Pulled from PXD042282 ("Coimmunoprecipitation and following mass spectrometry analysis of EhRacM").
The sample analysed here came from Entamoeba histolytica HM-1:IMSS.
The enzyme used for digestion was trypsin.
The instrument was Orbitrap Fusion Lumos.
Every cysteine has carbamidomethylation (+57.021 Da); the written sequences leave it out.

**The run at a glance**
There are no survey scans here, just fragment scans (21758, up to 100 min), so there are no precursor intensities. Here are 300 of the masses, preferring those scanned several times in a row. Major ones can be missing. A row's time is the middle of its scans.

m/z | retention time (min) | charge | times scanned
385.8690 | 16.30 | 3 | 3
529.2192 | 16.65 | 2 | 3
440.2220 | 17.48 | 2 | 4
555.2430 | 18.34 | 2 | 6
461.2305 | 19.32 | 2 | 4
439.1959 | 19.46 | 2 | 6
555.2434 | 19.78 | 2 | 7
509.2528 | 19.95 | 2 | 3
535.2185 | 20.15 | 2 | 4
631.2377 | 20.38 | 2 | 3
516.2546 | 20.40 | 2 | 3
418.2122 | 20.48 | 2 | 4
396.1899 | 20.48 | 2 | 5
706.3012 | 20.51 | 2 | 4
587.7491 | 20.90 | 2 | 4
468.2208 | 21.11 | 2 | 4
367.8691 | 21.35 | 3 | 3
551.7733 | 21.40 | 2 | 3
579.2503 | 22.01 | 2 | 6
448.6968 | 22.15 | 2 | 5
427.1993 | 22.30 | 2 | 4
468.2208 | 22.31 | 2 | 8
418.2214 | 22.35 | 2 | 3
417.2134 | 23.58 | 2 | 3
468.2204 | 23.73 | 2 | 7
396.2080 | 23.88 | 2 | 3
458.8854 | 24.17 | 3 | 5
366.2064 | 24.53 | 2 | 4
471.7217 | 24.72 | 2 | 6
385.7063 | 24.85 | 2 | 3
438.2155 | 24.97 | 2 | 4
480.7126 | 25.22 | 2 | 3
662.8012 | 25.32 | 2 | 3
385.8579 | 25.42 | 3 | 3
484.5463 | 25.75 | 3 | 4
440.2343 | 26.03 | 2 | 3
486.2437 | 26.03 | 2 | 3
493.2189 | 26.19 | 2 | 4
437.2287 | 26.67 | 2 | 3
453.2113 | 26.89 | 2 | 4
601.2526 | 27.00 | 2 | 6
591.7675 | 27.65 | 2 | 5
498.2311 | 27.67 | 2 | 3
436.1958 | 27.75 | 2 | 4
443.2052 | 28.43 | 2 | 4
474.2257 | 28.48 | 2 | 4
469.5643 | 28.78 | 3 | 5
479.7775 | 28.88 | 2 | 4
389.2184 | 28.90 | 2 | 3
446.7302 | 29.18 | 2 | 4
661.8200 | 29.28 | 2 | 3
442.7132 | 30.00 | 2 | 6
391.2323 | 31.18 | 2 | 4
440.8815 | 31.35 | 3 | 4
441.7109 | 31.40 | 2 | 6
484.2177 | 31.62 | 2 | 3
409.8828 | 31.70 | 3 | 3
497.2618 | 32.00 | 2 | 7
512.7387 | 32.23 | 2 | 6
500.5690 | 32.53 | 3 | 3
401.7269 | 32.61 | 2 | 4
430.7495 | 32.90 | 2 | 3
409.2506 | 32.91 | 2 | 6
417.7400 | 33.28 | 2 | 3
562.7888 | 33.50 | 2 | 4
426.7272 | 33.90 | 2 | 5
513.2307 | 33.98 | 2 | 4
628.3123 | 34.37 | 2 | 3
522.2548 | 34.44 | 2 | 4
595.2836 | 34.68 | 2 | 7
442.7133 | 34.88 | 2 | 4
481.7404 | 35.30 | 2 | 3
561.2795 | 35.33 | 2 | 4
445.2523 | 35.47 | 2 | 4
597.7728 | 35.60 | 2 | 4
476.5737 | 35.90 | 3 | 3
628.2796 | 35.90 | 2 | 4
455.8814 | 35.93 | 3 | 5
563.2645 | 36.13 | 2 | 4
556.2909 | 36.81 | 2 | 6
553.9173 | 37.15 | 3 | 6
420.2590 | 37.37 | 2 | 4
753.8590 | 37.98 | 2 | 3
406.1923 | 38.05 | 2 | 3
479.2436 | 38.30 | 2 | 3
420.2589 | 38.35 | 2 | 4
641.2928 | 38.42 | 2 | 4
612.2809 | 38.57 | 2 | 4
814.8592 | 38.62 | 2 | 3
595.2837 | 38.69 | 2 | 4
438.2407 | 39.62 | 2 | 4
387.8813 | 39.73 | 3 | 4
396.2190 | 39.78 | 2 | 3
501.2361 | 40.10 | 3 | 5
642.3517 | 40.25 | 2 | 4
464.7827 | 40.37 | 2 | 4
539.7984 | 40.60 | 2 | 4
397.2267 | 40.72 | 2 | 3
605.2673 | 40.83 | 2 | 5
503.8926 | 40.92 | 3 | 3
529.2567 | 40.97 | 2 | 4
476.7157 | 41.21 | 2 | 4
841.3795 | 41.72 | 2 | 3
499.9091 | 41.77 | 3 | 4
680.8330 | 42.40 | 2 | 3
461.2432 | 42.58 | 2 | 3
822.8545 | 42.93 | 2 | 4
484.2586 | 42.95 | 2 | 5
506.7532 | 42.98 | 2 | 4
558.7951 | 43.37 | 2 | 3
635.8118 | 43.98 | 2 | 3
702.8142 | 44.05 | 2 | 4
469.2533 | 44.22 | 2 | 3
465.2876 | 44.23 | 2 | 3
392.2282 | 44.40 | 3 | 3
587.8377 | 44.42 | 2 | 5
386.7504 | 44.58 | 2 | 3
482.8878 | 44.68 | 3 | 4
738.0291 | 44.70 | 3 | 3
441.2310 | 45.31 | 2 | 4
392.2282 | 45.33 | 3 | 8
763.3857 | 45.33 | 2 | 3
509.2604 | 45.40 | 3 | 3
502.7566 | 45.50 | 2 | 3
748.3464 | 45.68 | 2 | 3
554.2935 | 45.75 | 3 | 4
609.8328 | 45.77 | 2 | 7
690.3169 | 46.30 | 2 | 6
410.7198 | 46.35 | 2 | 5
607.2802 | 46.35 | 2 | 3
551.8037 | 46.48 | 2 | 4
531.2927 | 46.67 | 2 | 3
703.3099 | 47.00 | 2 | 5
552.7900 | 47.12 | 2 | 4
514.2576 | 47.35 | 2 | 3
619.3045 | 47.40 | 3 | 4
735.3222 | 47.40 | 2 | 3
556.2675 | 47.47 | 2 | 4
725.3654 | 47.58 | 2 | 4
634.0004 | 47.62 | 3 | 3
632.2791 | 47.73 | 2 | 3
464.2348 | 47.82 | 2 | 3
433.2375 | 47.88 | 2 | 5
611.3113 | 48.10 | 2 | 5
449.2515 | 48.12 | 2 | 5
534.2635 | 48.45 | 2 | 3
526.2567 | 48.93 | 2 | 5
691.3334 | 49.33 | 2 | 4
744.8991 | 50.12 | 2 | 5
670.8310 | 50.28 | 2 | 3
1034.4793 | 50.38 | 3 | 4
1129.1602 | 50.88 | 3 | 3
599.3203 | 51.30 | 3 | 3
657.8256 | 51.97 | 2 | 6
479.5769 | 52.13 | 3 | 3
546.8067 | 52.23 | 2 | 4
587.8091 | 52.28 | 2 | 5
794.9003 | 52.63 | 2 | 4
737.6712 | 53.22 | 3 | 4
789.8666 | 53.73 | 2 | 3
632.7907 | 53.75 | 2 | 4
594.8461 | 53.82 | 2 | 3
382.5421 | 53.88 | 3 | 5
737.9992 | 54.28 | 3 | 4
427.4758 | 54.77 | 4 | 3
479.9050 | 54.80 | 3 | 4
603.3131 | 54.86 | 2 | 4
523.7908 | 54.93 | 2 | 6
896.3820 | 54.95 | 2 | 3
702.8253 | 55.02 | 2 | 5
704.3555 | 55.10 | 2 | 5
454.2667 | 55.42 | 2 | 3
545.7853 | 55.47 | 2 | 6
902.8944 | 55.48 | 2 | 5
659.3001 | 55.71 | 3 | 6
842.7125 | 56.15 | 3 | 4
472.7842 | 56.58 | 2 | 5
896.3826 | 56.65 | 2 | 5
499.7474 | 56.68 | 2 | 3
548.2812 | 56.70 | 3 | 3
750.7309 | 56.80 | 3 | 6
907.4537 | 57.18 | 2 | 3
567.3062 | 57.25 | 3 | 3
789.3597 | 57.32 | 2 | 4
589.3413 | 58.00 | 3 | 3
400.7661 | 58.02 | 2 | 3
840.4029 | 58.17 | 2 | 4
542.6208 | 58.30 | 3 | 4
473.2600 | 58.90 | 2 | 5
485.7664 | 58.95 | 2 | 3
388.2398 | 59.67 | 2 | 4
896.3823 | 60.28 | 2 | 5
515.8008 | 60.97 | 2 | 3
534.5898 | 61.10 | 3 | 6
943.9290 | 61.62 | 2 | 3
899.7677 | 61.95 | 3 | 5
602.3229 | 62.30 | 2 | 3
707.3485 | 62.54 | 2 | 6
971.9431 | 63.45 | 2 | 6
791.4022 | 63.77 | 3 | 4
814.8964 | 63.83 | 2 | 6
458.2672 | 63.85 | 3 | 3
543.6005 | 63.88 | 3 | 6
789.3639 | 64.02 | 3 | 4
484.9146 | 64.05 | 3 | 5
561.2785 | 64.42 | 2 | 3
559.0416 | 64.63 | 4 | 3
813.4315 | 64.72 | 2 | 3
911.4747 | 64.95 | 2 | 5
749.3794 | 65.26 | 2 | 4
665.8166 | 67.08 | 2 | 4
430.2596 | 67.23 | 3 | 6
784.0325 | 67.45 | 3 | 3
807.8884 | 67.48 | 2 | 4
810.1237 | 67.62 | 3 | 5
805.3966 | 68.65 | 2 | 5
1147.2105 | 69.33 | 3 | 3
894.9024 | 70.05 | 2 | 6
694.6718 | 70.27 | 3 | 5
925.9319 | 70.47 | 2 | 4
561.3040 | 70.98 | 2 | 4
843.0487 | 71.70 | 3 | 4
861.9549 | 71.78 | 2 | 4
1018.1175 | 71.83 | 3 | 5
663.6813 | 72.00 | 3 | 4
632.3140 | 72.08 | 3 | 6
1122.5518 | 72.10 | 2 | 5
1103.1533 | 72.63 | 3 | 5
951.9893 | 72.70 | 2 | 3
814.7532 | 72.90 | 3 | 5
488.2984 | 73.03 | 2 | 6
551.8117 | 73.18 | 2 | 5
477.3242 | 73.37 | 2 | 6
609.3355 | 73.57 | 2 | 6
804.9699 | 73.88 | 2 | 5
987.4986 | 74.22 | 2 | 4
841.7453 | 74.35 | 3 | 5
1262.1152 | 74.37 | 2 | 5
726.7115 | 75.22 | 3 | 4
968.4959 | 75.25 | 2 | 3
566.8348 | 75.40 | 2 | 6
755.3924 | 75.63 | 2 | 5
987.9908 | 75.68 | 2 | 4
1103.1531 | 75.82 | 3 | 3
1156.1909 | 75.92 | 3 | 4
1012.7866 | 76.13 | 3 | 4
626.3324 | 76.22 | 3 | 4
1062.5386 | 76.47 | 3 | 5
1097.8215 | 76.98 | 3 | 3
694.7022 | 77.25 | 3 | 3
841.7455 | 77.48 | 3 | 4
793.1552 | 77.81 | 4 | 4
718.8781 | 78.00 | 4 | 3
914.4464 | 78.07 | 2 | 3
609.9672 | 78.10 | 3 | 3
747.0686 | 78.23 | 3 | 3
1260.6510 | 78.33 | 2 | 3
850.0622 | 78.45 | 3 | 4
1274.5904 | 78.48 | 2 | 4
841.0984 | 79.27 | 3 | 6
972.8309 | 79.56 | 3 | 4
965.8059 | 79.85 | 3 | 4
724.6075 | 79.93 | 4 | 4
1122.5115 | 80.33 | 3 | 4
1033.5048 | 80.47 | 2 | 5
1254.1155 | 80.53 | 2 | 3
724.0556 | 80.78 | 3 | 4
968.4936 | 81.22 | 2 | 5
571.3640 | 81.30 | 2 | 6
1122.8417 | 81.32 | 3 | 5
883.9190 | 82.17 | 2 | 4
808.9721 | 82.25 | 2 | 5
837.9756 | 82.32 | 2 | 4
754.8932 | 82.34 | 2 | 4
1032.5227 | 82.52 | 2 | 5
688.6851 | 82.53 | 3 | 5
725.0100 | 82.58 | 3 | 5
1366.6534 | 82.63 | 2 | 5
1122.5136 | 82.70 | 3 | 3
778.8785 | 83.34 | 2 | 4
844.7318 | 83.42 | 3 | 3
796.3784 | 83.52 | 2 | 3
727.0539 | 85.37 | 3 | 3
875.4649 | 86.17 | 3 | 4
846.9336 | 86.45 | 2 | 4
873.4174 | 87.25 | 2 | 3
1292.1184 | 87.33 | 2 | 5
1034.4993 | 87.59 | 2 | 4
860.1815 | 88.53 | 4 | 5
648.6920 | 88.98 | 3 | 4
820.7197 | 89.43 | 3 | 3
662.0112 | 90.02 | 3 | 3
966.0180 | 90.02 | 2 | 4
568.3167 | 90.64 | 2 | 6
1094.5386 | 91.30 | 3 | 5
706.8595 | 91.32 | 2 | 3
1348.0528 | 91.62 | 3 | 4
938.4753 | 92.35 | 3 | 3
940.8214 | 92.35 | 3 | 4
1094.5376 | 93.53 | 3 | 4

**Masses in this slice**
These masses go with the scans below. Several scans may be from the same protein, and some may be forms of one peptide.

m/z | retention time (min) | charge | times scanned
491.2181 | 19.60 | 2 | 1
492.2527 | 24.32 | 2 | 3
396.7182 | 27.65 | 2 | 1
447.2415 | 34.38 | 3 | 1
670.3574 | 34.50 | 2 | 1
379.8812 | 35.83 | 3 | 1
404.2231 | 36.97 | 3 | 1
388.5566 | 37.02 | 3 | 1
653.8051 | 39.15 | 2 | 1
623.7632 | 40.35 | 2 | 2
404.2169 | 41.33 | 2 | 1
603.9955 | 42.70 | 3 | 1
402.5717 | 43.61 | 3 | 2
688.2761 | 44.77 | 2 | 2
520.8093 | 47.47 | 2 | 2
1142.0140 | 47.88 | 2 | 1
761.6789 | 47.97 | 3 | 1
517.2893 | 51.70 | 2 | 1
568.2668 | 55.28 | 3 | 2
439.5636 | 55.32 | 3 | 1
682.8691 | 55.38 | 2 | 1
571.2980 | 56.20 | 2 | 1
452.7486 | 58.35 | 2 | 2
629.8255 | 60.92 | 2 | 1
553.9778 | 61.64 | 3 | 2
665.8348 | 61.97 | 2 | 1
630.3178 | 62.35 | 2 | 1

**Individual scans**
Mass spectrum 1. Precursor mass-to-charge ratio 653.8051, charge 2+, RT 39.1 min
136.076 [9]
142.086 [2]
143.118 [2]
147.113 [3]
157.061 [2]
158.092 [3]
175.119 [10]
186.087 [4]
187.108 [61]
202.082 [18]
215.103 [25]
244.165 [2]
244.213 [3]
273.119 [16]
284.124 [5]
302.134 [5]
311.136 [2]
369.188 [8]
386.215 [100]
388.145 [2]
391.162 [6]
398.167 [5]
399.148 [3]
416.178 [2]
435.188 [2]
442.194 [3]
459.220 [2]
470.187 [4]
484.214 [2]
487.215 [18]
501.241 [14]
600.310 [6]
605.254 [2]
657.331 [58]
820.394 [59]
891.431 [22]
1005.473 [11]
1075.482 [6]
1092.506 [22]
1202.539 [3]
Ions assigned: y1 +R (175.119) | y3 +PN (386.215) | y4 +D (501.241) | y5 +V (600.310) | y6 +G (657.331) | y7 +Y (820.394) | y8 +A (891.431) | y9 +N (1005.473) | y10 +S (1092.506) | b2 +DV (215.103) | b3 +S (302.134) | b4 +N (416.178) | b5 +A (487.215) | y1-NH3 (158.092) | y3-NH3 (369.188) | y4-NH3 (484.214) | y10-NH3 (1075.482) | b3-H2O (284.124) | b4-H2O (398.167) | b4-NH3 (399.148) | b5-NH3 (470.187) | a2 (187.108) | a5 (459.220) | internal NA (186.087) | internal SN (202.082) | internal SNA (273.119) | internal YGVD (435.188) | Imm-Y (136.076)
Candidate sequences:
1. DVSNAYGVDPNR 0.99
From: Uncharacterized protein (EHI_178970, C4LUW0)

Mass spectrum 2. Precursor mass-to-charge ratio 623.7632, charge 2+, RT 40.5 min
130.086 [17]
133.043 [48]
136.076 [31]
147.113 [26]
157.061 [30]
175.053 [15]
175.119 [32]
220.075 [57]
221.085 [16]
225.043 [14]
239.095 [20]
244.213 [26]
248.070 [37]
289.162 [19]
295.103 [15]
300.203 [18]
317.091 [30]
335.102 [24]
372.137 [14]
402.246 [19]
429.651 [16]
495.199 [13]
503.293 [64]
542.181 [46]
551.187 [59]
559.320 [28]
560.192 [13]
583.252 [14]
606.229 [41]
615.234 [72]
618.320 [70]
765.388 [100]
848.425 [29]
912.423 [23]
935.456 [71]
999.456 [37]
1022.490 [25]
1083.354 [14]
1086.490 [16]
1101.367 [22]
Ions assigned: y1 +R (175.119) | y2 +N (289.162) | y3 +L (402.246) | y4 +T (503.293) | y5 +D (618.320) | y6 +F (765.388) | y7 +M[Oxidation] (912.423) | y8 +S (999.456) | y9 +S (1086.490) | b2 +CS (248.070) | b3 +S (335.102) | y7-CH4SO (848.425) | y8-CH4SO (935.456) | y9-CH4SO (1022.490) | b3-H2O (317.091) | a1 (133.043) | a2 (220.075)
Candidate sequences:
1. CSSM[Oxidation]FDTLNR 0.99
From: Uncharacterized protein (EHI_178970, C4LUW0)

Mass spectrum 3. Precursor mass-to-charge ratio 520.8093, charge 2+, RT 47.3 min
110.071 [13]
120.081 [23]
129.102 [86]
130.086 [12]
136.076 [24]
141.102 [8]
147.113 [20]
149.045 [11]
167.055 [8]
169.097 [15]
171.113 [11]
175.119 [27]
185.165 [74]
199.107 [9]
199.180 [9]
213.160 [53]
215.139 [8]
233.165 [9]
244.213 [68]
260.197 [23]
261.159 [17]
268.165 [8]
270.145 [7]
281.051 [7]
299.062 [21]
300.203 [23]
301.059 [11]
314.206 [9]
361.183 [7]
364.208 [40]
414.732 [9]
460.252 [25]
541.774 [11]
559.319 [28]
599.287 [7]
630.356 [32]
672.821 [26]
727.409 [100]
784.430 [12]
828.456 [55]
Ions assigned: y1 +R (175.119) | y3 +AD (361.183) | y4 +V (460.252) | y5 +V (559.319) | y6 +A (630.356) | y7 +P (727.409) | y7++ (364.208) | y8 +T (828.456) | y8++ (414.732) | b2 +VI (213.160) | b3 +T (314.206) | a2 (185.165) | internal PA-CO (141.102) | internal PA (169.097) | internal AV (171.113) | internal TP (199.107) | internal IT (215.139) | internal PAV (268.165) | internal TPA (270.145)
Candidate sequences:
1. VITPAVVADR 0.99
From: 40S ribosomal protein S25 (EHI_074800, C4M9F4)

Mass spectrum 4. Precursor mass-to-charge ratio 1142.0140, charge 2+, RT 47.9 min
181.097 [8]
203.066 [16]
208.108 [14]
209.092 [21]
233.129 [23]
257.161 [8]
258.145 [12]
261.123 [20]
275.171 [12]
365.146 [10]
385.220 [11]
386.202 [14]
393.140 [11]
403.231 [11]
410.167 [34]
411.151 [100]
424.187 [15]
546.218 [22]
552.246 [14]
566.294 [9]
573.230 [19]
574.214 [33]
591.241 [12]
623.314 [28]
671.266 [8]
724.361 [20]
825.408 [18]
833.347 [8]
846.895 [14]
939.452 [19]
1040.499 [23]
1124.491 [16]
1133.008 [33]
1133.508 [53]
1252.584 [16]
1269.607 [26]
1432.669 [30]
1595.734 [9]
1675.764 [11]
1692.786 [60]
Ions assigned: y2 +QK (275.171) | y3 +Q (403.231) | y4 +Y (566.294) | y5 +G (623.314) | y6 +T (724.361) | y7 +T (825.408) | y8 +N (939.452) | y9 +T (1040.499) | y11 +QT (1269.607) | y12 +Y (1432.669) | y13 +Y (1595.734) | y14 +P (1692.786) | y14++ (846.895) | b5 (591.241) | y2-H2O (257.161) | y2-NH3 (258.145) | y3-H2O (385.220) | y3-NH3 (386.202) | y11-NH3 (1252.584) | y14-NH3 (1675.764) | b2-H2O (208.108) | b2-NH3 (209.092) | b4-H2O (410.167) | b4-NH3 (411.151) | b5-H2O (573.230) | b5-NH3 (574.214) | b6-NH3 (671.266) | b7-H2O (833.347) | parent-H2O++ (1133.008) | parent-NH3++ (1133.508) | internal SD (203.066) | internal YP-CO (233.129) | internal YP (261.123) | internal YPY (424.187) | internal PYYQ (552.246)
Candidate sequences:
1. QPSDYPYYQTTNTTGYQQK 0.99
From: Uncharacterized protein (EHI_178970, C4LUW0)

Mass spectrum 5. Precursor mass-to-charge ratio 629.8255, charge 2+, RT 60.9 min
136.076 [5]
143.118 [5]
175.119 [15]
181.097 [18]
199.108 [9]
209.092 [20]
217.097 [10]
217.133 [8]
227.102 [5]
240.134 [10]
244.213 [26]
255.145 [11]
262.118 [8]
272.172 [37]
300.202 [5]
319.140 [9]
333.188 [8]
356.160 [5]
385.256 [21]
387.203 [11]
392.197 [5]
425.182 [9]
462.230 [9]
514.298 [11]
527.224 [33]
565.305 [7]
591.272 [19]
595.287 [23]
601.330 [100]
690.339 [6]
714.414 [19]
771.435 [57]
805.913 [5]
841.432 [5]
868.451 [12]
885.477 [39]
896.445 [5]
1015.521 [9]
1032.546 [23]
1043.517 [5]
Ions assigned: y1 +R (175.119) | y2 +P (272.172) | y3 +L (385.256) | y4 +E (514.298) | y5 +S (601.330) | y6 +I (714.414) | y7 +G (771.435) | y8 +N (885.477) | y9 +F (1032.546) | y10++ +P (565.305) | b2 +EP (227.102) | y2-NH3 (255.145) | y8-NH3 (868.451) | y9-NH3 (1015.521) | b2-H2O (209.092) | b3-H2O (356.160) | b5-H2O (527.224) | a2 (199.108) | internal FN (262.118) | internal FNG (319.140)
Candidate sequences:
1. EPFNGISELPR 0.99
From: Uncharacterized protein (EHI_178970, C4LUW0)

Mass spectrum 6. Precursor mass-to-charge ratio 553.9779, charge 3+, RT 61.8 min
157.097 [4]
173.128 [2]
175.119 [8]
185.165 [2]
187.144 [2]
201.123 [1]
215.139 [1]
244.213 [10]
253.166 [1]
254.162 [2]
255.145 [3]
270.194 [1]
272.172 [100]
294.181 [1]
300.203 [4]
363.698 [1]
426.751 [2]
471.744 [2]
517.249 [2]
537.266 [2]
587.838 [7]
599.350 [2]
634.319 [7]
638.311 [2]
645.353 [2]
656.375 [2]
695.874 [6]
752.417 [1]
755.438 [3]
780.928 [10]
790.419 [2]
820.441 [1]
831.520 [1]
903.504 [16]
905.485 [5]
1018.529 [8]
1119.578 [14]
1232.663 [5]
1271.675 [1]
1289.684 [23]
Ions assigned: y1 +R (175.119) | y2 +P (272.172) | y8 (905.485) | y10++ +IR (587.838) | y11 +D (1289.684) | y11++ (645.353) | y12++ +T (695.874) | y13++ +L (752.417) | y14++ +G (780.928) | b2 +VG (157.097) | b7 (755.438) | b8++ +P (426.751) | y2-H2O (254.162) | y2-NH3 (255.145) | y7-H2O (790.419) | y11-H2O (1271.675) | internal LT-CO (187.144) | internal LT (215.139) | internal IR (270.194) | internal PPLND (537.266) | internal PPPLND (634.319)
Candidate sequences:
1. VGLTDIRPPPLNDPR 0.99
From: Uncharacterized protein (EHI_178970, C4LUW0)

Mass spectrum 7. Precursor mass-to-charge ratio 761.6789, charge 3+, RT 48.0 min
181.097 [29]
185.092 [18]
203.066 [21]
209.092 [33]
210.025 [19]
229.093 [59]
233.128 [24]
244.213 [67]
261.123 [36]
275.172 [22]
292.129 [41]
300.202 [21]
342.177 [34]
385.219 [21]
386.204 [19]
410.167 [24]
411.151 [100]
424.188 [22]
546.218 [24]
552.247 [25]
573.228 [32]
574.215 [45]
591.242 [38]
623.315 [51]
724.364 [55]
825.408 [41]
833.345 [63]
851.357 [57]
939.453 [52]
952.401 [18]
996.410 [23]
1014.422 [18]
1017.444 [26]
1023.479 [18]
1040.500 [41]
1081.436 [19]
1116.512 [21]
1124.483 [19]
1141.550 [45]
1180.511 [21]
Same neutral mass as scan 4, at another charge and at about the same time. Shared peaks include that scan's b5, y2, y5, y6, y7, y8 and y9.
Ions assigned: y2 +QK (275.172) | y5 +GYQ (623.315) | y6 +T (724.364) | y7 +T (825.408) | y8 +N (939.453) | y9 +T (1040.500) | y10 +T (1141.550) | b5 (591.242) | b7 +PY (851.357) | b8 +Y (1014.422) | y3-H2O (385.219) | y3-NH3 (386.204) | y9-NH3 (1023.479) | b2-NH3 (209.092) | b4-H2O (410.167) | b4-NH3 (411.151) | b5-H2O (573.228) | b5-NH3 (574.215) | b7-H2O (833.345) | b8-H2O (996.410) | internal PS (185.092) | internal SD (203.066) | internal YP-CO (233.128) | internal YP (261.123) | internal YQ (292.129) | internal YPY (424.188) | internal PYYQ (552.247)
Candidate sequences:
1. QPSDYPYYQTTNTTGYQQK 0.99
From: Uncharacterized protein (EHI_178970, C4LUW0)

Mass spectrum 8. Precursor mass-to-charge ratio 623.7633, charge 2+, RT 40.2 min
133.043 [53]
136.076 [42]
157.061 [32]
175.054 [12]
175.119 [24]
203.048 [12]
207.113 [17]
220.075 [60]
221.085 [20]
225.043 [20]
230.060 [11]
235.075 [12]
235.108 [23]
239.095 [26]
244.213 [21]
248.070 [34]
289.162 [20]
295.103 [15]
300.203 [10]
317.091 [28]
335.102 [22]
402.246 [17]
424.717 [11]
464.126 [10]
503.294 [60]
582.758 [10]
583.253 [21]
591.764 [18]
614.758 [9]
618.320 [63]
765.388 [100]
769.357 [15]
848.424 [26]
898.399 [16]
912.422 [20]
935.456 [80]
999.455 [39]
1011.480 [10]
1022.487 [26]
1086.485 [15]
The same precursor as scan 2 and at about the same time. The peaks in common include scan 2's y2, y3, y4, y5, y6, y7, y8 and y9.
Ions assigned: y1 +R (175.119) | y2 +N (289.162) | y3 +L (402.246) | y4 +T (503.294) | y5 +D (618.320) | y6 +F (765.388) | y7 +M[Oxidation] (912.422) | y8 +S (999.455) | y9 +S (1086.485) | b2 +CS (248.070) | b3 +S (335.102) | y7-CH4SO (848.424) | y8-CH4SO (935.456) | y9-CH4SO (1022.487) | b2-H2O (230.060) | b3-H2O (317.091) | b4-H2O (464.126) | a1 (133.043) | a2 (220.075) | parent-CH4SO++ (591.764) | parent-H2O++ (614.758) | internal SM[Oxidation] (235.075)
Candidate sequences:
1. CSSM[Oxidation]FDTLNR 0.99
From: Uncharacterized protein (EHI_178970, C4LUW0)

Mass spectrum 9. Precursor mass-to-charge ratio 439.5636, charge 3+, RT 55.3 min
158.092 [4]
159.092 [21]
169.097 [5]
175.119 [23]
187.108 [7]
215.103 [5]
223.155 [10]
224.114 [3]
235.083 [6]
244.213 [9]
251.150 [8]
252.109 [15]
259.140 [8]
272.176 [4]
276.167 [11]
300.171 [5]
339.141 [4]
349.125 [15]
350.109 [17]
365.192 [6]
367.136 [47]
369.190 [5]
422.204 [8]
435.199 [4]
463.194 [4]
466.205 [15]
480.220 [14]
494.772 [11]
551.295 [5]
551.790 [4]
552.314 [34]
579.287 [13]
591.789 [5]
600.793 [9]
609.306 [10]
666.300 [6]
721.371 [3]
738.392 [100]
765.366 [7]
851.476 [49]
Ions assigned: y1 +R (175.119) | y2 +T (276.167) | y4 +IY (552.314) | y5 +W (738.392) | y6 +I (851.476) | y7++ +H (494.772) | y8++ +N (551.790) | y9++ +D (609.306) | b2 +VD (215.103) | b4 +NH (466.205) | b5 +I (579.287) | b6 +W (765.366) | y1-NH3 (158.092) | y2-NH3 (259.140) | y3-NH3 (422.204) | y5-NH3 (721.371) | y9-NH3++ (600.793) | a2 (187.108) | a5 (551.295) | internal HI-CO (223.155) | internal NH-CO (224.114) | internal HI (251.150) | internal NH (252.109) | internal IW-CO (272.176) | internal IW (300.171) | internal NHI (365.192) | internal DNH (367.136) | internal DNHI (480.220) | Imm-W (159.092)
Candidate sequences:
1. VDNHIWIYTR 0.99
From: 40S ribosomal protein S25 (EHI_074800, C4M9F4)

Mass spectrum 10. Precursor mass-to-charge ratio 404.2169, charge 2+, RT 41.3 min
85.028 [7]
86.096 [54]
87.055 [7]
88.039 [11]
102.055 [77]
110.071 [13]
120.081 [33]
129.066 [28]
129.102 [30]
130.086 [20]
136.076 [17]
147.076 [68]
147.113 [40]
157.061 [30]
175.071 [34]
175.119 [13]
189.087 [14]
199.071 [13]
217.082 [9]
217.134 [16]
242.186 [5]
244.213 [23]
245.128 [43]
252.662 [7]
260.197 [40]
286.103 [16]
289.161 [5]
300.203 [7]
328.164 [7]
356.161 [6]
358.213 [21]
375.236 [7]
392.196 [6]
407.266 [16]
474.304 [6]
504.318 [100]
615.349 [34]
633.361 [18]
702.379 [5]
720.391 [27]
Ions assigned: y1 +K (147.113) | y2 +L (260.197) | y3 +F (407.266) | y4 +P (504.318) | y4++ (252.662) | y5 +E (633.361) | y6 +S (720.391) | b2 +SS (175.071) | y1-H2O (129.102) | y1-NH3 (130.086) | y2-H2O (242.186) | y5-H2O (615.349) | y6-H2O (702.379) | b2-H2O (157.061) | b3-H2O (286.103) | a2 (147.076) | internal SE-CO (189.087) | internal SE-H2O (199.071) | internal SE (217.082) | internal PF-CO (217.134) | internal PF (245.128) | internal PFL (358.213) | Imm-L/I (86.096) | Imm-E (102.055) | Imm-F (120.081)
Candidate sequences:
1. SSEPFLK 0.99
From: Uncharacterized protein (EHI_178970, C4LUW0)

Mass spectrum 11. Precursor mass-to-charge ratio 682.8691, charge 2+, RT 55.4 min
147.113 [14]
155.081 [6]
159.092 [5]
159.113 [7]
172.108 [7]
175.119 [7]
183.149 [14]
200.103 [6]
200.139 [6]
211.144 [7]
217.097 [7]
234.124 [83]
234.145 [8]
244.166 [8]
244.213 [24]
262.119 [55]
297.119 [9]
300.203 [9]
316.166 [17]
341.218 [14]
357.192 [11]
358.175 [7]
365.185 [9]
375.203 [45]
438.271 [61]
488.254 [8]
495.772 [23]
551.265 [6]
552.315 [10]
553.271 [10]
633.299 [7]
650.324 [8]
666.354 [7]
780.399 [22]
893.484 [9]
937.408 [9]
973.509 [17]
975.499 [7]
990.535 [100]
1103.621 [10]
Ions assigned: y1 +K (147.113) | y2 +P (244.166) | y3 +P (341.218) | y4 +P (438.271) | y5 +N (552.315) | y6 +N (666.354) | y7 +N (780.399) | y8 +I (893.484) | y9 +P (990.535) | y9++ (495.772) | y10 +L (1103.621) | b2 +NF (262.119) | b3 +L (375.203) | y9-NH3 (973.509) | b3-H2O (357.192) | b3-NH3 (358.175) | a2 (234.124) | internal LP-CO (183.149) | internal LP (211.144) | internal PINNN (553.271) | internal PINNNP (650.324)
Candidate sequences:
1. NFLPINNNPPPK 0.99
From: Uncharacterized protein (EHI_178970, C4LUW0)

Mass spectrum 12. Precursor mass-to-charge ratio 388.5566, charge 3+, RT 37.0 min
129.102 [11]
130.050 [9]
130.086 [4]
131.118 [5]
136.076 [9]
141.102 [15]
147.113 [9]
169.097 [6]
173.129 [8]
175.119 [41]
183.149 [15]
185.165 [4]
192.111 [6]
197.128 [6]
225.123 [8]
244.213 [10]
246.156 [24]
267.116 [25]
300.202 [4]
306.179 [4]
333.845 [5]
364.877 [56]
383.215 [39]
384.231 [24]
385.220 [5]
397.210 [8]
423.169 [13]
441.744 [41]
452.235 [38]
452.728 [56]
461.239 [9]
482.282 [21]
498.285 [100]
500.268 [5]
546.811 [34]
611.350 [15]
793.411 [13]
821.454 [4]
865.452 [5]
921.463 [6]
Ions assigned: y1 +R (175.119) | y5 (611.350) | y5++ (306.179) | y6++ +R (384.231) | y7++ +D (441.744) | y8++ +I (498.285) | y9++ +P (546.811) | y9+++ (364.877) | b2 +AP (169.097) | b4 +ID (397.210) | y7-NH3 (865.452) | a2 (141.102) | internal IDR (385.220)
Candidate sequences:
1. APIDRPPLER 0.99
From: Uncharacterized protein (EHI_178970, C4LUW0)

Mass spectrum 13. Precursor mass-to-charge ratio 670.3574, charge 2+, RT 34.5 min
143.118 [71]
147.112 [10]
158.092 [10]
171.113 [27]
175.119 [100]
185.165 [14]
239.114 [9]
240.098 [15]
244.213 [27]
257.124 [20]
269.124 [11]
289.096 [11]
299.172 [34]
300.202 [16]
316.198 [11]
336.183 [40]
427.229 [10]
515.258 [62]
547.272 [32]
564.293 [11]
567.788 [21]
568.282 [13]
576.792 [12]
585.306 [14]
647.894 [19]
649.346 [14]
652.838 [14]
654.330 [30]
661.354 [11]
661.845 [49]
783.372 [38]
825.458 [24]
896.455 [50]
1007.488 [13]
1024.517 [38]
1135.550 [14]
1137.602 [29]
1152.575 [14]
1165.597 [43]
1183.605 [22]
Ions assigned: y1 +R (175.119) | y4 +PNE (515.258) | y5++ +R (336.183) | y9++ (585.306) | b2 +GI (171.113) | b3 +Q (299.172) | b4 +Q (427.229) | b7 +LER (825.458) | b10 +PNE (1165.597) | y1-NH3 (158.092) | y5-NH3 (654.330) | y6-NH3 (783.372) | y7-NH3 (896.455) | y8-NH3 (1024.517) | y9-NH3 (1152.575) | y9-NH3++ (576.792) | a2 (143.118) | a10 (1137.602) | parent-H2O++ (661.354) | parent-NH3++ (661.845) | internal QQ (257.124)
Candidate sequences:
1. GIQQLERPNER 0.99
From: Uncharacterized protein (EHI_178970, C4LUW0)

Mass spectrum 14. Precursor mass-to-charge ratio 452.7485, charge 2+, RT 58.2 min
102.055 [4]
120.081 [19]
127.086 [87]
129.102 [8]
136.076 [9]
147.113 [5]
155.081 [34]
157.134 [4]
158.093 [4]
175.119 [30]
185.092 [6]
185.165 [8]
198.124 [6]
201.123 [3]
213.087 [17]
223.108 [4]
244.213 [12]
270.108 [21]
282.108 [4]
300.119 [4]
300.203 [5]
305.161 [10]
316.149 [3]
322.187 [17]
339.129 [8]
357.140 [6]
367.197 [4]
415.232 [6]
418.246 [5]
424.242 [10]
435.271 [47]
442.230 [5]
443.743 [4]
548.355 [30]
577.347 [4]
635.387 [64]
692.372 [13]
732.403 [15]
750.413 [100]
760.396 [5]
Ions assigned: y1 +R (175.119) | y2 +F (322.187) | y3 +L (435.271) | y4 +I (548.355) | y5 +S (635.387) | y6 +D (750.413) | b2 +GP (155.081) | b3 +D (270.108) | b4 +S (357.140) | y1-NH3 (158.093) | y2-NH3 (305.161) | y3-NH3 (418.246) | y6-H2O (732.403) | y6-NH3++ (367.197) | y7-H2O++ (415.232) | b4-H2O (339.129) | a2 (127.086) | parent-H2O++ (443.743) | internal PD-CO (185.092) | internal SI (201.123) | internal PD (213.087) | internal PDS-H2O (282.108) | internal PDS (300.119) | internal DSI (316.149) | Imm-F (120.081)
Candidate sequences:
1. GPDSILFR 0.99
From: Uncharacterized protein (EHI_178970, C4LUW0)

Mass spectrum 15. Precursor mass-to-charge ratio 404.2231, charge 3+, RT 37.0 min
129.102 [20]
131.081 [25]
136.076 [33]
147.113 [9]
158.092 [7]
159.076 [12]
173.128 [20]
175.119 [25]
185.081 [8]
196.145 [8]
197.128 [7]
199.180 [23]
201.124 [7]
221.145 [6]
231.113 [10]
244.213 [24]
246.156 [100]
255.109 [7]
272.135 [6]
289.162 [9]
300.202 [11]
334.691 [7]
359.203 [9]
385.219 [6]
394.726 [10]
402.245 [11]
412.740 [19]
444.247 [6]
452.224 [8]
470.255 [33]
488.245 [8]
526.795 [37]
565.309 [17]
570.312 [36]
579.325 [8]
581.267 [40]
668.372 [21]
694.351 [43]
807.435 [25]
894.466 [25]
Ions assigned: y1 +R (175.119) | y2 +A (246.156) | y6 (668.372) | y6++ (334.691) | y7++ +R (412.740) | y8++ +D (470.255) | y9++ +I (526.795) | y10++ +S (570.312) | b2 +AS (159.076) | y1-NH3 (158.092) | a2 (131.081) | internal SI-CO (173.128) | internal SI (201.124) | internal DR (272.135) | internal IDR (385.219)
Candidate sequences:
1. ASIDRPPIDAR 0.99
From: Uncharacterized protein (EHI_178970, C4LUW0)

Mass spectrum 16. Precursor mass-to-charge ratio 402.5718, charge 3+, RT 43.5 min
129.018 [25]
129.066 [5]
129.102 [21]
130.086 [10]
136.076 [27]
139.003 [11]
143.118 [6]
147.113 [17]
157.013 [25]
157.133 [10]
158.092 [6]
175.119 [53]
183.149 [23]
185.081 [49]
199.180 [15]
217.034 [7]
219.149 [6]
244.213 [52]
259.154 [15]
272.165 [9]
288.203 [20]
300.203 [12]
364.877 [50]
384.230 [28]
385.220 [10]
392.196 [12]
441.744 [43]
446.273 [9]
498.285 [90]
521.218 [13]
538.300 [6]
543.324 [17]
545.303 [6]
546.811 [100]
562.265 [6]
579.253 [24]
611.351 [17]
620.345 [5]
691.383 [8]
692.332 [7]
Ions assigned: y1 +R (175.119) | y5 (611.351) | y6++ +R (384.230) | y7++ +D (441.744) | y8++ +I (498.285) | y9++ +P (546.811) | y9+++ (364.877) | y1-NH3 (158.092) | y9-NH3++ (538.300) | a2 (183.149) | internal IDR (385.220)
Candidate sequences:
1. IPIDRPPIER 0.99
From: Uncharacterized protein (EHI_178970, C4LUW0)

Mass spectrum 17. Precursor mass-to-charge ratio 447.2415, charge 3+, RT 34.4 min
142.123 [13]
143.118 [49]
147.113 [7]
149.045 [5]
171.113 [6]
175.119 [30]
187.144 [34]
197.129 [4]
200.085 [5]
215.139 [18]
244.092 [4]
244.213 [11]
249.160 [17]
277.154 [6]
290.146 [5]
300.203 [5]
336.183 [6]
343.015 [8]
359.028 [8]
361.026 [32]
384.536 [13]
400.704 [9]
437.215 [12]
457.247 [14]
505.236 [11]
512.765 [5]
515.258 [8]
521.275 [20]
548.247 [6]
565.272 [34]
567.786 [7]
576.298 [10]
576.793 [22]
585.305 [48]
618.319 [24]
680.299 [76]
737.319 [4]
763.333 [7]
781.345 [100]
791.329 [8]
The same neutral mass as scan 13, in a different charge state and at about the same time. Shared peaks include that scan's b2, y1, y4, y5++ and y9++.
Ions assigned: y1 +R (175.119) | y4 +PNE (515.258) | y5++ +R (336.183) | y6++ +E (400.704) | y7++ +L (457.247) | y8++ +Q (521.275) | y9++ +Q (585.305) | b2 +GI (171.113) | y8-NH3++ (512.765) | y9-H2O++ (576.298) | y9-NH3++ (576.793) | a2 (143.118)
Candidate sequences:
1. GIQQLERPNER 0.99
From: Uncharacterized protein (EHI_178970, C4LUW0)
Likely co-fragmented peptide: ITDQFDR/2 at m/z 447.72, with b2 (215.139) | y2 (290.146) | y3 (437.215) | y4 (565.272) | y5 (680.299) | y6 (781.345)

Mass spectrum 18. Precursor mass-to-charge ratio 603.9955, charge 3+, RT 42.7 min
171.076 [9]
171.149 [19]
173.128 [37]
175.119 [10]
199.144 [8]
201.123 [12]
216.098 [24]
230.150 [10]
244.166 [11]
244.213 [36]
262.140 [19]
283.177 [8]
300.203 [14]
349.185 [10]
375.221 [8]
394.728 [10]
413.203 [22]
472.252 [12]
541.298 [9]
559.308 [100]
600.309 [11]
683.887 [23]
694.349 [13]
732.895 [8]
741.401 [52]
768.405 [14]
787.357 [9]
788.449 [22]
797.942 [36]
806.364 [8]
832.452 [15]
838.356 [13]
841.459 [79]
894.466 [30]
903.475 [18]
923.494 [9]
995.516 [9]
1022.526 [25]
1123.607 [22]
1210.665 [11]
Ions assigned: y2 +DK (262.140) | y3 +L (375.221) | y5 +PS (559.308) | y7 +TK (788.449) | y7++ (394.728) | y8 +D (903.475) | y11 +PPI (1210.665) | y12++ +R (683.887) | y13++ +D (741.401) | y14++ +I (797.942) | y15++ +S (841.459) | b3 +GAS (216.098) | b6 +IDR (600.309) | b7++ +P (349.185) | b10 +PID (1022.526) | y5-H2O (541.298) | internal SI-CO (173.128) | internal SI (201.123) | internal TK (230.150) | internal PSLD (413.203) | internal SIDR (472.252)
Candidate sequences:
1. GASIDRPPIDTKPSLDK 0.99
From: Uncharacterized protein (EHI_178970, C4LUW0)

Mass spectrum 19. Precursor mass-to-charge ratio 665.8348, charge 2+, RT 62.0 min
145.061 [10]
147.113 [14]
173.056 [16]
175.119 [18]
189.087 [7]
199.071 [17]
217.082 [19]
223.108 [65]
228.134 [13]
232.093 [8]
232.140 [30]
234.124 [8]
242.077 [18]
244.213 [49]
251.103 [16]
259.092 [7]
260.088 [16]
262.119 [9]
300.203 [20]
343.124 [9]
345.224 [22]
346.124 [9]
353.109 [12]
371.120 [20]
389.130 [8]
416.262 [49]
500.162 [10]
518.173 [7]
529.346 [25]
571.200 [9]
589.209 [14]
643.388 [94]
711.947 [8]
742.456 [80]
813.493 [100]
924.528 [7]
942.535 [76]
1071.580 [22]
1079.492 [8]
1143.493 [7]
Ions assigned: no assignments
Candidate sequences: no peptide assigned

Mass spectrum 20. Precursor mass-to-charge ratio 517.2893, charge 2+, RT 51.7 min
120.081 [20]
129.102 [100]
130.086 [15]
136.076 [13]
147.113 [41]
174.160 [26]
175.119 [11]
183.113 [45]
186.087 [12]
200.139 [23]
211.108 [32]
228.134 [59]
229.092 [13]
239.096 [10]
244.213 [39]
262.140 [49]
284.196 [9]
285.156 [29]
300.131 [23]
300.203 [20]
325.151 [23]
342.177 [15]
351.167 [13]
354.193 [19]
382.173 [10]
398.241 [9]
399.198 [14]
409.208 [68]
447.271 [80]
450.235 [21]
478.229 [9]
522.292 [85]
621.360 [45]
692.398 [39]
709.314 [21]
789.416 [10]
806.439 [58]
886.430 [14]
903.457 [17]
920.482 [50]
Ions assigned: y1 +K (147.113) | y2 +D (262.140) | y3 +F (409.208) | y4 +L (522.292) | y5 +V (621.360) | y6 +A (692.398) | y7 +N (806.439) | y8 +N (920.482) | b2 +LN (228.134) | b3 +N (342.177) | y1-H2O (129.102) | y1-NH3 (130.086) | y7-NH3 (789.416) | y8-NH3 (903.457) | b2-NH3 (211.108) | b3-NH3 (325.151) | a2 (200.139) | internal NA (186.087) | internal NN (229.092) | internal AVL (284.196) | internal NAV (285.156) | internal NNA (300.131) | internal NAVL (398.241) | internal NNAV (399.198) | Imm-F (120.081)
Candidate sequences:
1. LNNAVLFDK 0.99
From: 40S ribosomal protein S25 (EHI_074800, C4M9F4)

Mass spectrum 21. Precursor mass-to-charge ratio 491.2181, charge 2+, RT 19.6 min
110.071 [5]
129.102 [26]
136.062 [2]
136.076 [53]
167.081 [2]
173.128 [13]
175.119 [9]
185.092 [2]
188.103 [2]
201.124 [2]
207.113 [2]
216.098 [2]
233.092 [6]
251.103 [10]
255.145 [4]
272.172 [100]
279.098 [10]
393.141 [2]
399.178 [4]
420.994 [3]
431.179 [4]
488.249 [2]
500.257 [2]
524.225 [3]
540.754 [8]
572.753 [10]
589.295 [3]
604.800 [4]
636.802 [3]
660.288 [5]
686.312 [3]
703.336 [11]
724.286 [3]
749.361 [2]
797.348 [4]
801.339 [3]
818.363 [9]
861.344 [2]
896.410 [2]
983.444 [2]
Ions assigned: y1 +R (175.119) | y2 +P (272.172) | y4 +TD (488.249) | y5 +T (589.295) | y6 +N (703.336) | y7 +D (818.363) | b2 +YD (279.098) | b3 +N (393.141) | y2-NH3 (255.145) | y6-NH3 (686.312) | y7-NH3 (801.339) | a2 (251.103) | internal NT-CO (188.103) | internal NT (216.098) | Imm-Y (136.076)
Candidate sequences:
1. YDNTTDPR 0.99
From: Uncharacterized protein (EHI_178970, C4LUW0)

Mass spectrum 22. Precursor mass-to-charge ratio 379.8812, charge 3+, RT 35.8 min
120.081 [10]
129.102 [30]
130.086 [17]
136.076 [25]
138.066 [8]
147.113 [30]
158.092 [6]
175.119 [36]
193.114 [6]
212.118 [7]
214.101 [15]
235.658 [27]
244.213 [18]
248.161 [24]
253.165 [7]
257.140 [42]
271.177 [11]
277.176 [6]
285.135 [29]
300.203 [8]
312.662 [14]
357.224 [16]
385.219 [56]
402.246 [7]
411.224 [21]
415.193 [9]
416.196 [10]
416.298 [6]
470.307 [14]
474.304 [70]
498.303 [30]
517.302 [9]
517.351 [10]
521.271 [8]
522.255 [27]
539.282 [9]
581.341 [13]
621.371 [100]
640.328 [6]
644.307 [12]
Ions assigned: y1 +K (147.113) | y2 +T (248.161) | y3 +Y (411.224) | y4 +Q (539.282) | y5 +T (640.328) | b3 +IRD (385.219) | b3++ (193.114) | b4 +I (498.303) | y1-H2O (129.102) | y1-NH3 (130.086) | y4-H2O (521.271) | y4-NH3 (522.255) | b2-NH3 (253.165) | b5-H2O (581.341) | a3 (357.224) | a4 (470.307) | Imm-Y (136.076)
Candidate sequences:
1. IRDITQYTK 0.99
From: Uncharacterized protein (EHI_178970, C4LUW0)

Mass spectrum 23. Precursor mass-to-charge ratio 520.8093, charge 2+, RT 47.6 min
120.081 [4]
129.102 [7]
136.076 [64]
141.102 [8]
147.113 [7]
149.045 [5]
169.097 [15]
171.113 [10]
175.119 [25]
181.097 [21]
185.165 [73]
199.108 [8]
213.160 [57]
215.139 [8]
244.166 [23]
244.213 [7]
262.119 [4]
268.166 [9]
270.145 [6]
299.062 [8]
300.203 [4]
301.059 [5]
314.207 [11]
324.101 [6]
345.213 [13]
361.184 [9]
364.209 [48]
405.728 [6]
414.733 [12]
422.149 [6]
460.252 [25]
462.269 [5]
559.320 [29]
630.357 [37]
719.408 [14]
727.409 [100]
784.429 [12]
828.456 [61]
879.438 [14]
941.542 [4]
Same precursor as scan 3 and at about the same time. Recurring here: that scan's y3, y4, y5, y6, y7, y7++, y8 and y8++.
Ions assigned: y1 +R (175.119) | y3 +AD (361.184) | y4 +V (460.252) | y5 +V (559.320) | y6 +A (630.357) | y7 +P (727.409) | y7++ (364.209) | y8 +T (828.456) | y8++ (414.733) | y9 +I (941.542) | b2 +VI (213.160) | b3 +T (314.207) | y8-H2O++ (405.728) | y9-H2O++ (462.269) | a2 (185.165) | internal PA-CO (141.102) | internal PA (169.097) | internal AV (171.113) | internal TP-H2O (181.097) | internal TP (199.108) | internal IT (215.139) | internal PAV (268.166) | internal TPA (270.145)
Candidate sequences:
1. VITPAVVADR 0.99
From: 40S ribosomal protein S25 (EHI_074800, C4M9F4)

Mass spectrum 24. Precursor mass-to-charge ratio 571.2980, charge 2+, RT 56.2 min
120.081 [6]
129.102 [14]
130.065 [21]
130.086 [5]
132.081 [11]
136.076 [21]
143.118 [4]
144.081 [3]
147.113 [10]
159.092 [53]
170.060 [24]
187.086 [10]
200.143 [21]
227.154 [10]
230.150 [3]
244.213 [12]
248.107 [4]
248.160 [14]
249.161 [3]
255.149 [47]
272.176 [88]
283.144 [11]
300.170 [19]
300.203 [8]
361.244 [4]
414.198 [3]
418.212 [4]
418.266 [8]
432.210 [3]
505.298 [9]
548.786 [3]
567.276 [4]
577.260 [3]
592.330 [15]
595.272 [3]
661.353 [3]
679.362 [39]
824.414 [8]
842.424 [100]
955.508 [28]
Ions assigned: y1 +K (147.113) | y2 +T (248.160) | y3 +L (361.244) | y4 +G (418.266) | y5 +S (505.298) | y6 +S (592.330) | y7 +S (679.362) | y8 +Y (842.424) | y9 +L (955.508) | b2 +WL (300.170) | y1-H2O (129.102) | y1-NH3 (130.086) | y2-H2O (230.150) | y7-H2O (661.353) | y8-H2O (824.414) | a2 (272.176) | Imm-Y (136.076) | Imm-W (159.092)
Candidate sequences:
1. WLYSSSGLTK 0.99
From: Uncharacterized protein (EHI_178970, C4LUW0)

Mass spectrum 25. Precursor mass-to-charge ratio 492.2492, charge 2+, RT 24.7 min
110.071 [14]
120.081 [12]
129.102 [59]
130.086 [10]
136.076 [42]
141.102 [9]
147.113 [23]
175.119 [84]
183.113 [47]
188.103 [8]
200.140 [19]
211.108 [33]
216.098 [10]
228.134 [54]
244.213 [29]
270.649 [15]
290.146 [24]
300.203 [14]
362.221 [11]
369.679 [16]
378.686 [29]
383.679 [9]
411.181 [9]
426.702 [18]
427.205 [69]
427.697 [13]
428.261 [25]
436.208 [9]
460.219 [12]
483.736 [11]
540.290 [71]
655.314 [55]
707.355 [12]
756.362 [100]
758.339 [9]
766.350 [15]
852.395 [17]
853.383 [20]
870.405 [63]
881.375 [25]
Ions assigned: y1 +R (175.119) | y2 +D (290.146) | y3 +H (427.205) | y4 +I (540.290) | y4++ (270.649) | y5 +D (655.314) | y6 +T (756.362) | y6++ (378.686) | y7 +N (870.405) | b2 +LN (228.134) | y6-H2O++ (369.679) | y7-H2O (852.395) | y7-NH3 (853.383) | y7-H2O++ (426.702) | b2-NH3 (211.108) | a2 (200.140) | parent-NH3++ (483.736) | internal NT-CO (188.103) | internal NT (216.098) | Imm-H (110.071)
Candidate sequences:
1. LNTDIHDR 0.99
From: Uncharacterized protein (EHI_178970, C4LUW0)

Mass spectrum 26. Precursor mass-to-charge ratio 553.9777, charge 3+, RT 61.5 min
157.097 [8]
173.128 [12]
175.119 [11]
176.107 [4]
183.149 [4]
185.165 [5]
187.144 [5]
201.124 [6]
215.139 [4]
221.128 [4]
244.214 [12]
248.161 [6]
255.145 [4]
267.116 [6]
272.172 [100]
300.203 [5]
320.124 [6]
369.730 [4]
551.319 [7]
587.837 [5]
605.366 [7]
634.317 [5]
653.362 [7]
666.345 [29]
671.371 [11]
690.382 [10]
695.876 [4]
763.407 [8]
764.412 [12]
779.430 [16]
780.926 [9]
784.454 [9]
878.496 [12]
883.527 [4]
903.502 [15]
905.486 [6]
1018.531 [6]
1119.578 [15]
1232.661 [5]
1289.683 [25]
Same precursor as scan 6 and at about the same time. Shared peaks include scan 6's b2, y1, y2, y8, y10++, y11, y12++ and y14++.
Ions assigned: y1 +R (175.119) | y2 +P (272.172) | y8 (905.486) | y10++ +IR (587.837) | y11 +D (1289.683) | y12++ +T (695.876) | y14++ +GL (780.926) | b2 +VG (157.097) | y2-NH3 (255.145) | internal PPPLND (634.317)
Candidate sequences:
1. VGLTDIRPPPLNDPR 0.99
From: Uncharacterized protein (EHI_178970, C4LUW0)

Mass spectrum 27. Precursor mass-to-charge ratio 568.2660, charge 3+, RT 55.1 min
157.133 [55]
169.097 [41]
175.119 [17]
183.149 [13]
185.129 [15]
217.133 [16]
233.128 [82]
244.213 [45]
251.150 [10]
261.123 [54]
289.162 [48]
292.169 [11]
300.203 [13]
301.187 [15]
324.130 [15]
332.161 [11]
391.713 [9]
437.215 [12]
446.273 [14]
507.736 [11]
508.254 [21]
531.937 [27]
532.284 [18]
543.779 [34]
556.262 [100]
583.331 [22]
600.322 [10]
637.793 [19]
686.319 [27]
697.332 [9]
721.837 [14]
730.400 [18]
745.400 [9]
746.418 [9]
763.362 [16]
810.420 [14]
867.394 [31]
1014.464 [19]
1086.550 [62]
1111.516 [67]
Ions assigned: y1 +R (175.119) | y2 +N (289.162) | y4 +KD (532.284) | y7 +GYD (867.394) | y8 +F (1014.464) | y8++ (507.736) | y9 +P (1111.516) | y9++ (556.262) | y10++ +Y (637.793) | y11++ +P (686.319) | y12++ +A (721.837) | b2 +YP (261.123) | b3 +A (332.161) | a2 (233.128) | internal PA (169.097)
Candidate sequences:
1. YPAPYPFGYDKDNR 0.99
From: Uncharacterized protein (EHI_178970, C4LUW0)

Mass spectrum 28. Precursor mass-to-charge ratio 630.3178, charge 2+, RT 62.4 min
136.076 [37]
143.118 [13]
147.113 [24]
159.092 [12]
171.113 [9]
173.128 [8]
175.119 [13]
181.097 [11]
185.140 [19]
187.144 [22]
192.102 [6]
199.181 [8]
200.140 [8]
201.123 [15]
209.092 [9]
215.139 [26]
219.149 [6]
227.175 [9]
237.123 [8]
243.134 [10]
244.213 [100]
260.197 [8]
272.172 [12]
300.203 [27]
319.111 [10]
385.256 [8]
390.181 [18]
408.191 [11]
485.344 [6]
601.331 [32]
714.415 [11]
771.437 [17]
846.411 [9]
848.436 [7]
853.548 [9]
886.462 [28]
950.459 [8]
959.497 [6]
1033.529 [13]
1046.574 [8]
Compared with scan 5, the neutral mass is about 0.98 Da heavier. Shared peaks include that scan's y1, y2, y3, y5, y6 and y7. Moved by the same mass: scan 5's y8 to 886.462, y9 to 1033.529.
Ions assigned: y1 +R (175.119) | y2 +P (272.172) | y3 +L (385.256) | y5 +SE (601.331) | y6 +I (714.415) | y7 +G (771.437) | y8 +N[Deamidated] (886.462) | y9 +F (1033.529) | b2-H2O (209.092)
Candidate sequences:
1. EPFN[Deamidated]GISELPR 0.99
From: Uncharacterized protein (EHI_178970, C4LUW0)

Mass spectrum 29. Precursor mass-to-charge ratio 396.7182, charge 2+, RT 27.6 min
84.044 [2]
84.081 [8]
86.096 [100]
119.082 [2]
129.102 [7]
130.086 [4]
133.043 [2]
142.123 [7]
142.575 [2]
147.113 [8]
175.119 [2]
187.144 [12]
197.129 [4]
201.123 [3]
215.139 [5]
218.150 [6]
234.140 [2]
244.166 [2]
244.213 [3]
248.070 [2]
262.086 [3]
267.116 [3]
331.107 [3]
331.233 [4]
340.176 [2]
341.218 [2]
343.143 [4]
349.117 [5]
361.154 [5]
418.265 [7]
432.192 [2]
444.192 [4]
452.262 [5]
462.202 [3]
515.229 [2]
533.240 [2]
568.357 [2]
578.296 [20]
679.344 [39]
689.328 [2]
Ions assigned: y1 +K (147.113) | y2 +A (218.150) | y3 +L (331.233) | y4 +S (418.265) | y5 +C (578.296) | y6 +T (679.344) | y6++ (340.176) | b2 +IT (215.139) | b4 +CS (462.202) | y1-H2O (129.102) | y1-NH3 (130.086) | y2-NH3 (201.123) | b2-H2O (197.129) | b4-H2O (444.192) | a2 (187.144) | internal CS (248.070) | internal TC (262.086) | internal TCS-H2O (331.107) | internal CSL-H2O (343.143) | internal TCS (349.117) | internal CSL (361.154) | internal CSLA (432.192) | Imm-K-NH3 (84.081) | Imm-L/I (86.096) | Imm-C(cam) (133.043)
Candidate sequences:
1. ITCSLAK 0.99
From: 40S ribosomal protein S25 (EHI_074800, C4M9F4)

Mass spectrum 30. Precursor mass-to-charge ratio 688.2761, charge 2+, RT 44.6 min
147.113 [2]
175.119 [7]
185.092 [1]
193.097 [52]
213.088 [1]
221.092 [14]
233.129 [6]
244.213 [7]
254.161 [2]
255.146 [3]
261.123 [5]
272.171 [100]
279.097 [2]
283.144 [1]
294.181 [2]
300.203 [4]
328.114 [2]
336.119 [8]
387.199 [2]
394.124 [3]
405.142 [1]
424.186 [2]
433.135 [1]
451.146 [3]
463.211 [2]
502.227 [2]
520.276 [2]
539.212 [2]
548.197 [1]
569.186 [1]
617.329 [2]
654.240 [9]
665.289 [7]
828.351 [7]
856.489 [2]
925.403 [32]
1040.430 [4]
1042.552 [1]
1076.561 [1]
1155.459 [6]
Ions assigned: y1 +R (175.119) | y2 +P (272.171) | y3 +D (387.199) | y4 +D (502.227) | y5 +Y (665.289) | y6 +Y (828.351) | y7 +P (925.403) | y7++ (463.211) | y8 +D (1040.430) | y9 +D (1155.459) | b2 +GY (221.092) | b3 +D (336.119) | b4 +D (451.146) | b5 +P (548.197) | y2-H2O (254.161) | y2-NH3 (255.146) | b4-H2O (433.135) | a2 (193.097) | internal DP-CO (185.092) | internal DP (213.088) | internal PY-CO (233.129) | internal PY (261.123) | internal YD (279.097) | internal DDP (328.114) | internal YDD (394.124) | internal PYY (424.186) | internal DPYY (539.212) | internal PYYDD (654.240)
Candidate sequences:
1. GYDDPYYDDPR 0.99
From: Uncharacterized protein (EHI_178970, C4LUW0)

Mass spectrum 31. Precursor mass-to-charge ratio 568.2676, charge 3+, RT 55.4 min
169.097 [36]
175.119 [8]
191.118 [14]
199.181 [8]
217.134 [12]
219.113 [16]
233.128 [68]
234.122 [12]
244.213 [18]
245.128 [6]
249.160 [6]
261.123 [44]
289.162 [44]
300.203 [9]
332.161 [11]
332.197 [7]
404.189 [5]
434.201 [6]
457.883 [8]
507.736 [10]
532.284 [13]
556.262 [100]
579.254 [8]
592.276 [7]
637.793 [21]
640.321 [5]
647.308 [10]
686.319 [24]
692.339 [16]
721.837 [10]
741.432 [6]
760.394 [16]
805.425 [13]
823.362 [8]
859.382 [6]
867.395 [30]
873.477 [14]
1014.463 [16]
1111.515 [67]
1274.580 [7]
The same precursor as scan 27 and at about the same time. Recurring here: that scan's y7, y8, y8++, y9, y9++, y10++, y11++ and y12++.
Ions assigned: y1 +R (175.119) | y2 +N (289.162) | y3 +D (404.189) | y4 +K (532.284) | y5 +D (647.308) | y7 +GY (867.395) | y7++ (434.201) | y8 +F (1014.463) | y8++ (507.736) | y9 +P (1111.515) | y9++ (556.262) | y10 +Y (1274.580) | y10++ (637.793) | y11++ +P (686.319) | y11+++ (457.883) | y12++ +A (721.837) | b2 +YP (261.123) | b3 +A (332.161) | b5 +PY (592.276) | a2 (233.128) | internal PA (169.097) | internal PF-CO (217.134) | internal PF (245.128)
Candidate sequences:
1. YPAPYPFGYDKDNR 0.99
From: Uncharacterized protein (EHI_178970, C4LUW0)

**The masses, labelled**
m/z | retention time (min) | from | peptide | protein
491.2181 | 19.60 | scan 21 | YDNTTDPR | Uncharacterized protein (C4LUW0)
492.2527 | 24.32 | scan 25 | LNTDIHDR | Uncharacterized protein (C4LUW0)
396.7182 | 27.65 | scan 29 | ITCSLAK | 40S ribosomal protein S25 (C4M9F4)
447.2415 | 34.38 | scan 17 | GIQQLERPNER | Uncharacterized protein (C4LUW0)
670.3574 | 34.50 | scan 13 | GIQQLERPNER | Uncharacterized protein (C4LUW0)
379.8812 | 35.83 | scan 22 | IRDITQYTK | Uncharacterized protein (C4LUW0)
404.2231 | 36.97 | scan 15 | ASIDRPPIDAR | Uncharacterized protein (C4LUW0)
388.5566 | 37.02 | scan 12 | APIDRPPLER | Uncharacterized protein (C4LUW0)
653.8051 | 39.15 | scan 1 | DVSNAYGVDPNR | Uncharacterized protein (C4LUW0)
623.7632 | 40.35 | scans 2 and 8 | CSSM[Oxidation]FDTLNR | Uncharacterized protein (C4LUW0)
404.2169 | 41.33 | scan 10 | SSEPFLK | Uncharacterized protein (C4LUW0)
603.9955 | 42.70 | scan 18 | GASIDRPPIDTKPSLDK | Uncharacterized protein (C4LUW0)
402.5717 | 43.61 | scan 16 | IPIDRPPIER | Uncharacterized protein (C4LUW0)
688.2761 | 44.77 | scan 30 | GYDDPYYDDPR | Uncharacterized protein (C4LUW0)
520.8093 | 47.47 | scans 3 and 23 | VITPAVVADR | 40S ribosomal protein S25 (C4M9F4)
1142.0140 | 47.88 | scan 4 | QPSDYPYYQTTNTTGYQQK | Uncharacterized protein (C4LUW0)
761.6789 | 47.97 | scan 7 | QPSDYPYYQTTNTTGYQQK | Uncharacterized protein (C4LUW0)
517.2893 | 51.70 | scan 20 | LNNAVLFDK | 40S ribosomal protein S25 (C4M9F4)
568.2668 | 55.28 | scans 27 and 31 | YPAPYPFGYDKDNR | Uncharacterized protein (C4LUW0)
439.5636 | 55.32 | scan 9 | VDNHIWIYTR | 40S ribosomal protein S25 (C4M9F4)
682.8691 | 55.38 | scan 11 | NFLPINNNPPPK | Uncharacterized protein (C4LUW0)
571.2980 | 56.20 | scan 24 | WLYSSSGLTK | Uncharacterized protein (C4LUW0)
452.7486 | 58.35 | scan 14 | GPDSILFR | Uncharacterized protein (C4LUW0)
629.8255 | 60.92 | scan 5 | EPFNGISELPR | Uncharacterized protein (C4LUW0)
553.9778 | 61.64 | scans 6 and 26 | VGLTDIRPPPLNDPR | Uncharacterized protein (C4LUW0)
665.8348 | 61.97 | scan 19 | unlabelled | -
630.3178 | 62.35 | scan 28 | EPFN[Deamidated]GISELPR | Uncharacterized protein (C4LUW0)

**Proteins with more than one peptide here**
- Scans 1, 2, 4, 5, 6, 7, 8, 10, 11, 12, 13, 14, 15, 16, 17, 18, 21, 22, 24, 25, 26, 27, 28, 30 and 31: 19 peptides of Uncharacterized protein (EHI_178970, C4LUW0). These scans cover residues 30-85, 91-120, 141-154, 161-171, 222-229, 254-264, 270-286, 307-321, 403-423, 432-441, 445-452 and 469-480 of its 480 residues.
- Scans 3, 9, 20, 23 and 29: 4 peptides of 40S ribosomal protein S25 (EHI_074800, C4M9F4). These scans cover residues 44-52, 67-76, 79-85 and 102-111 of its 137 residues.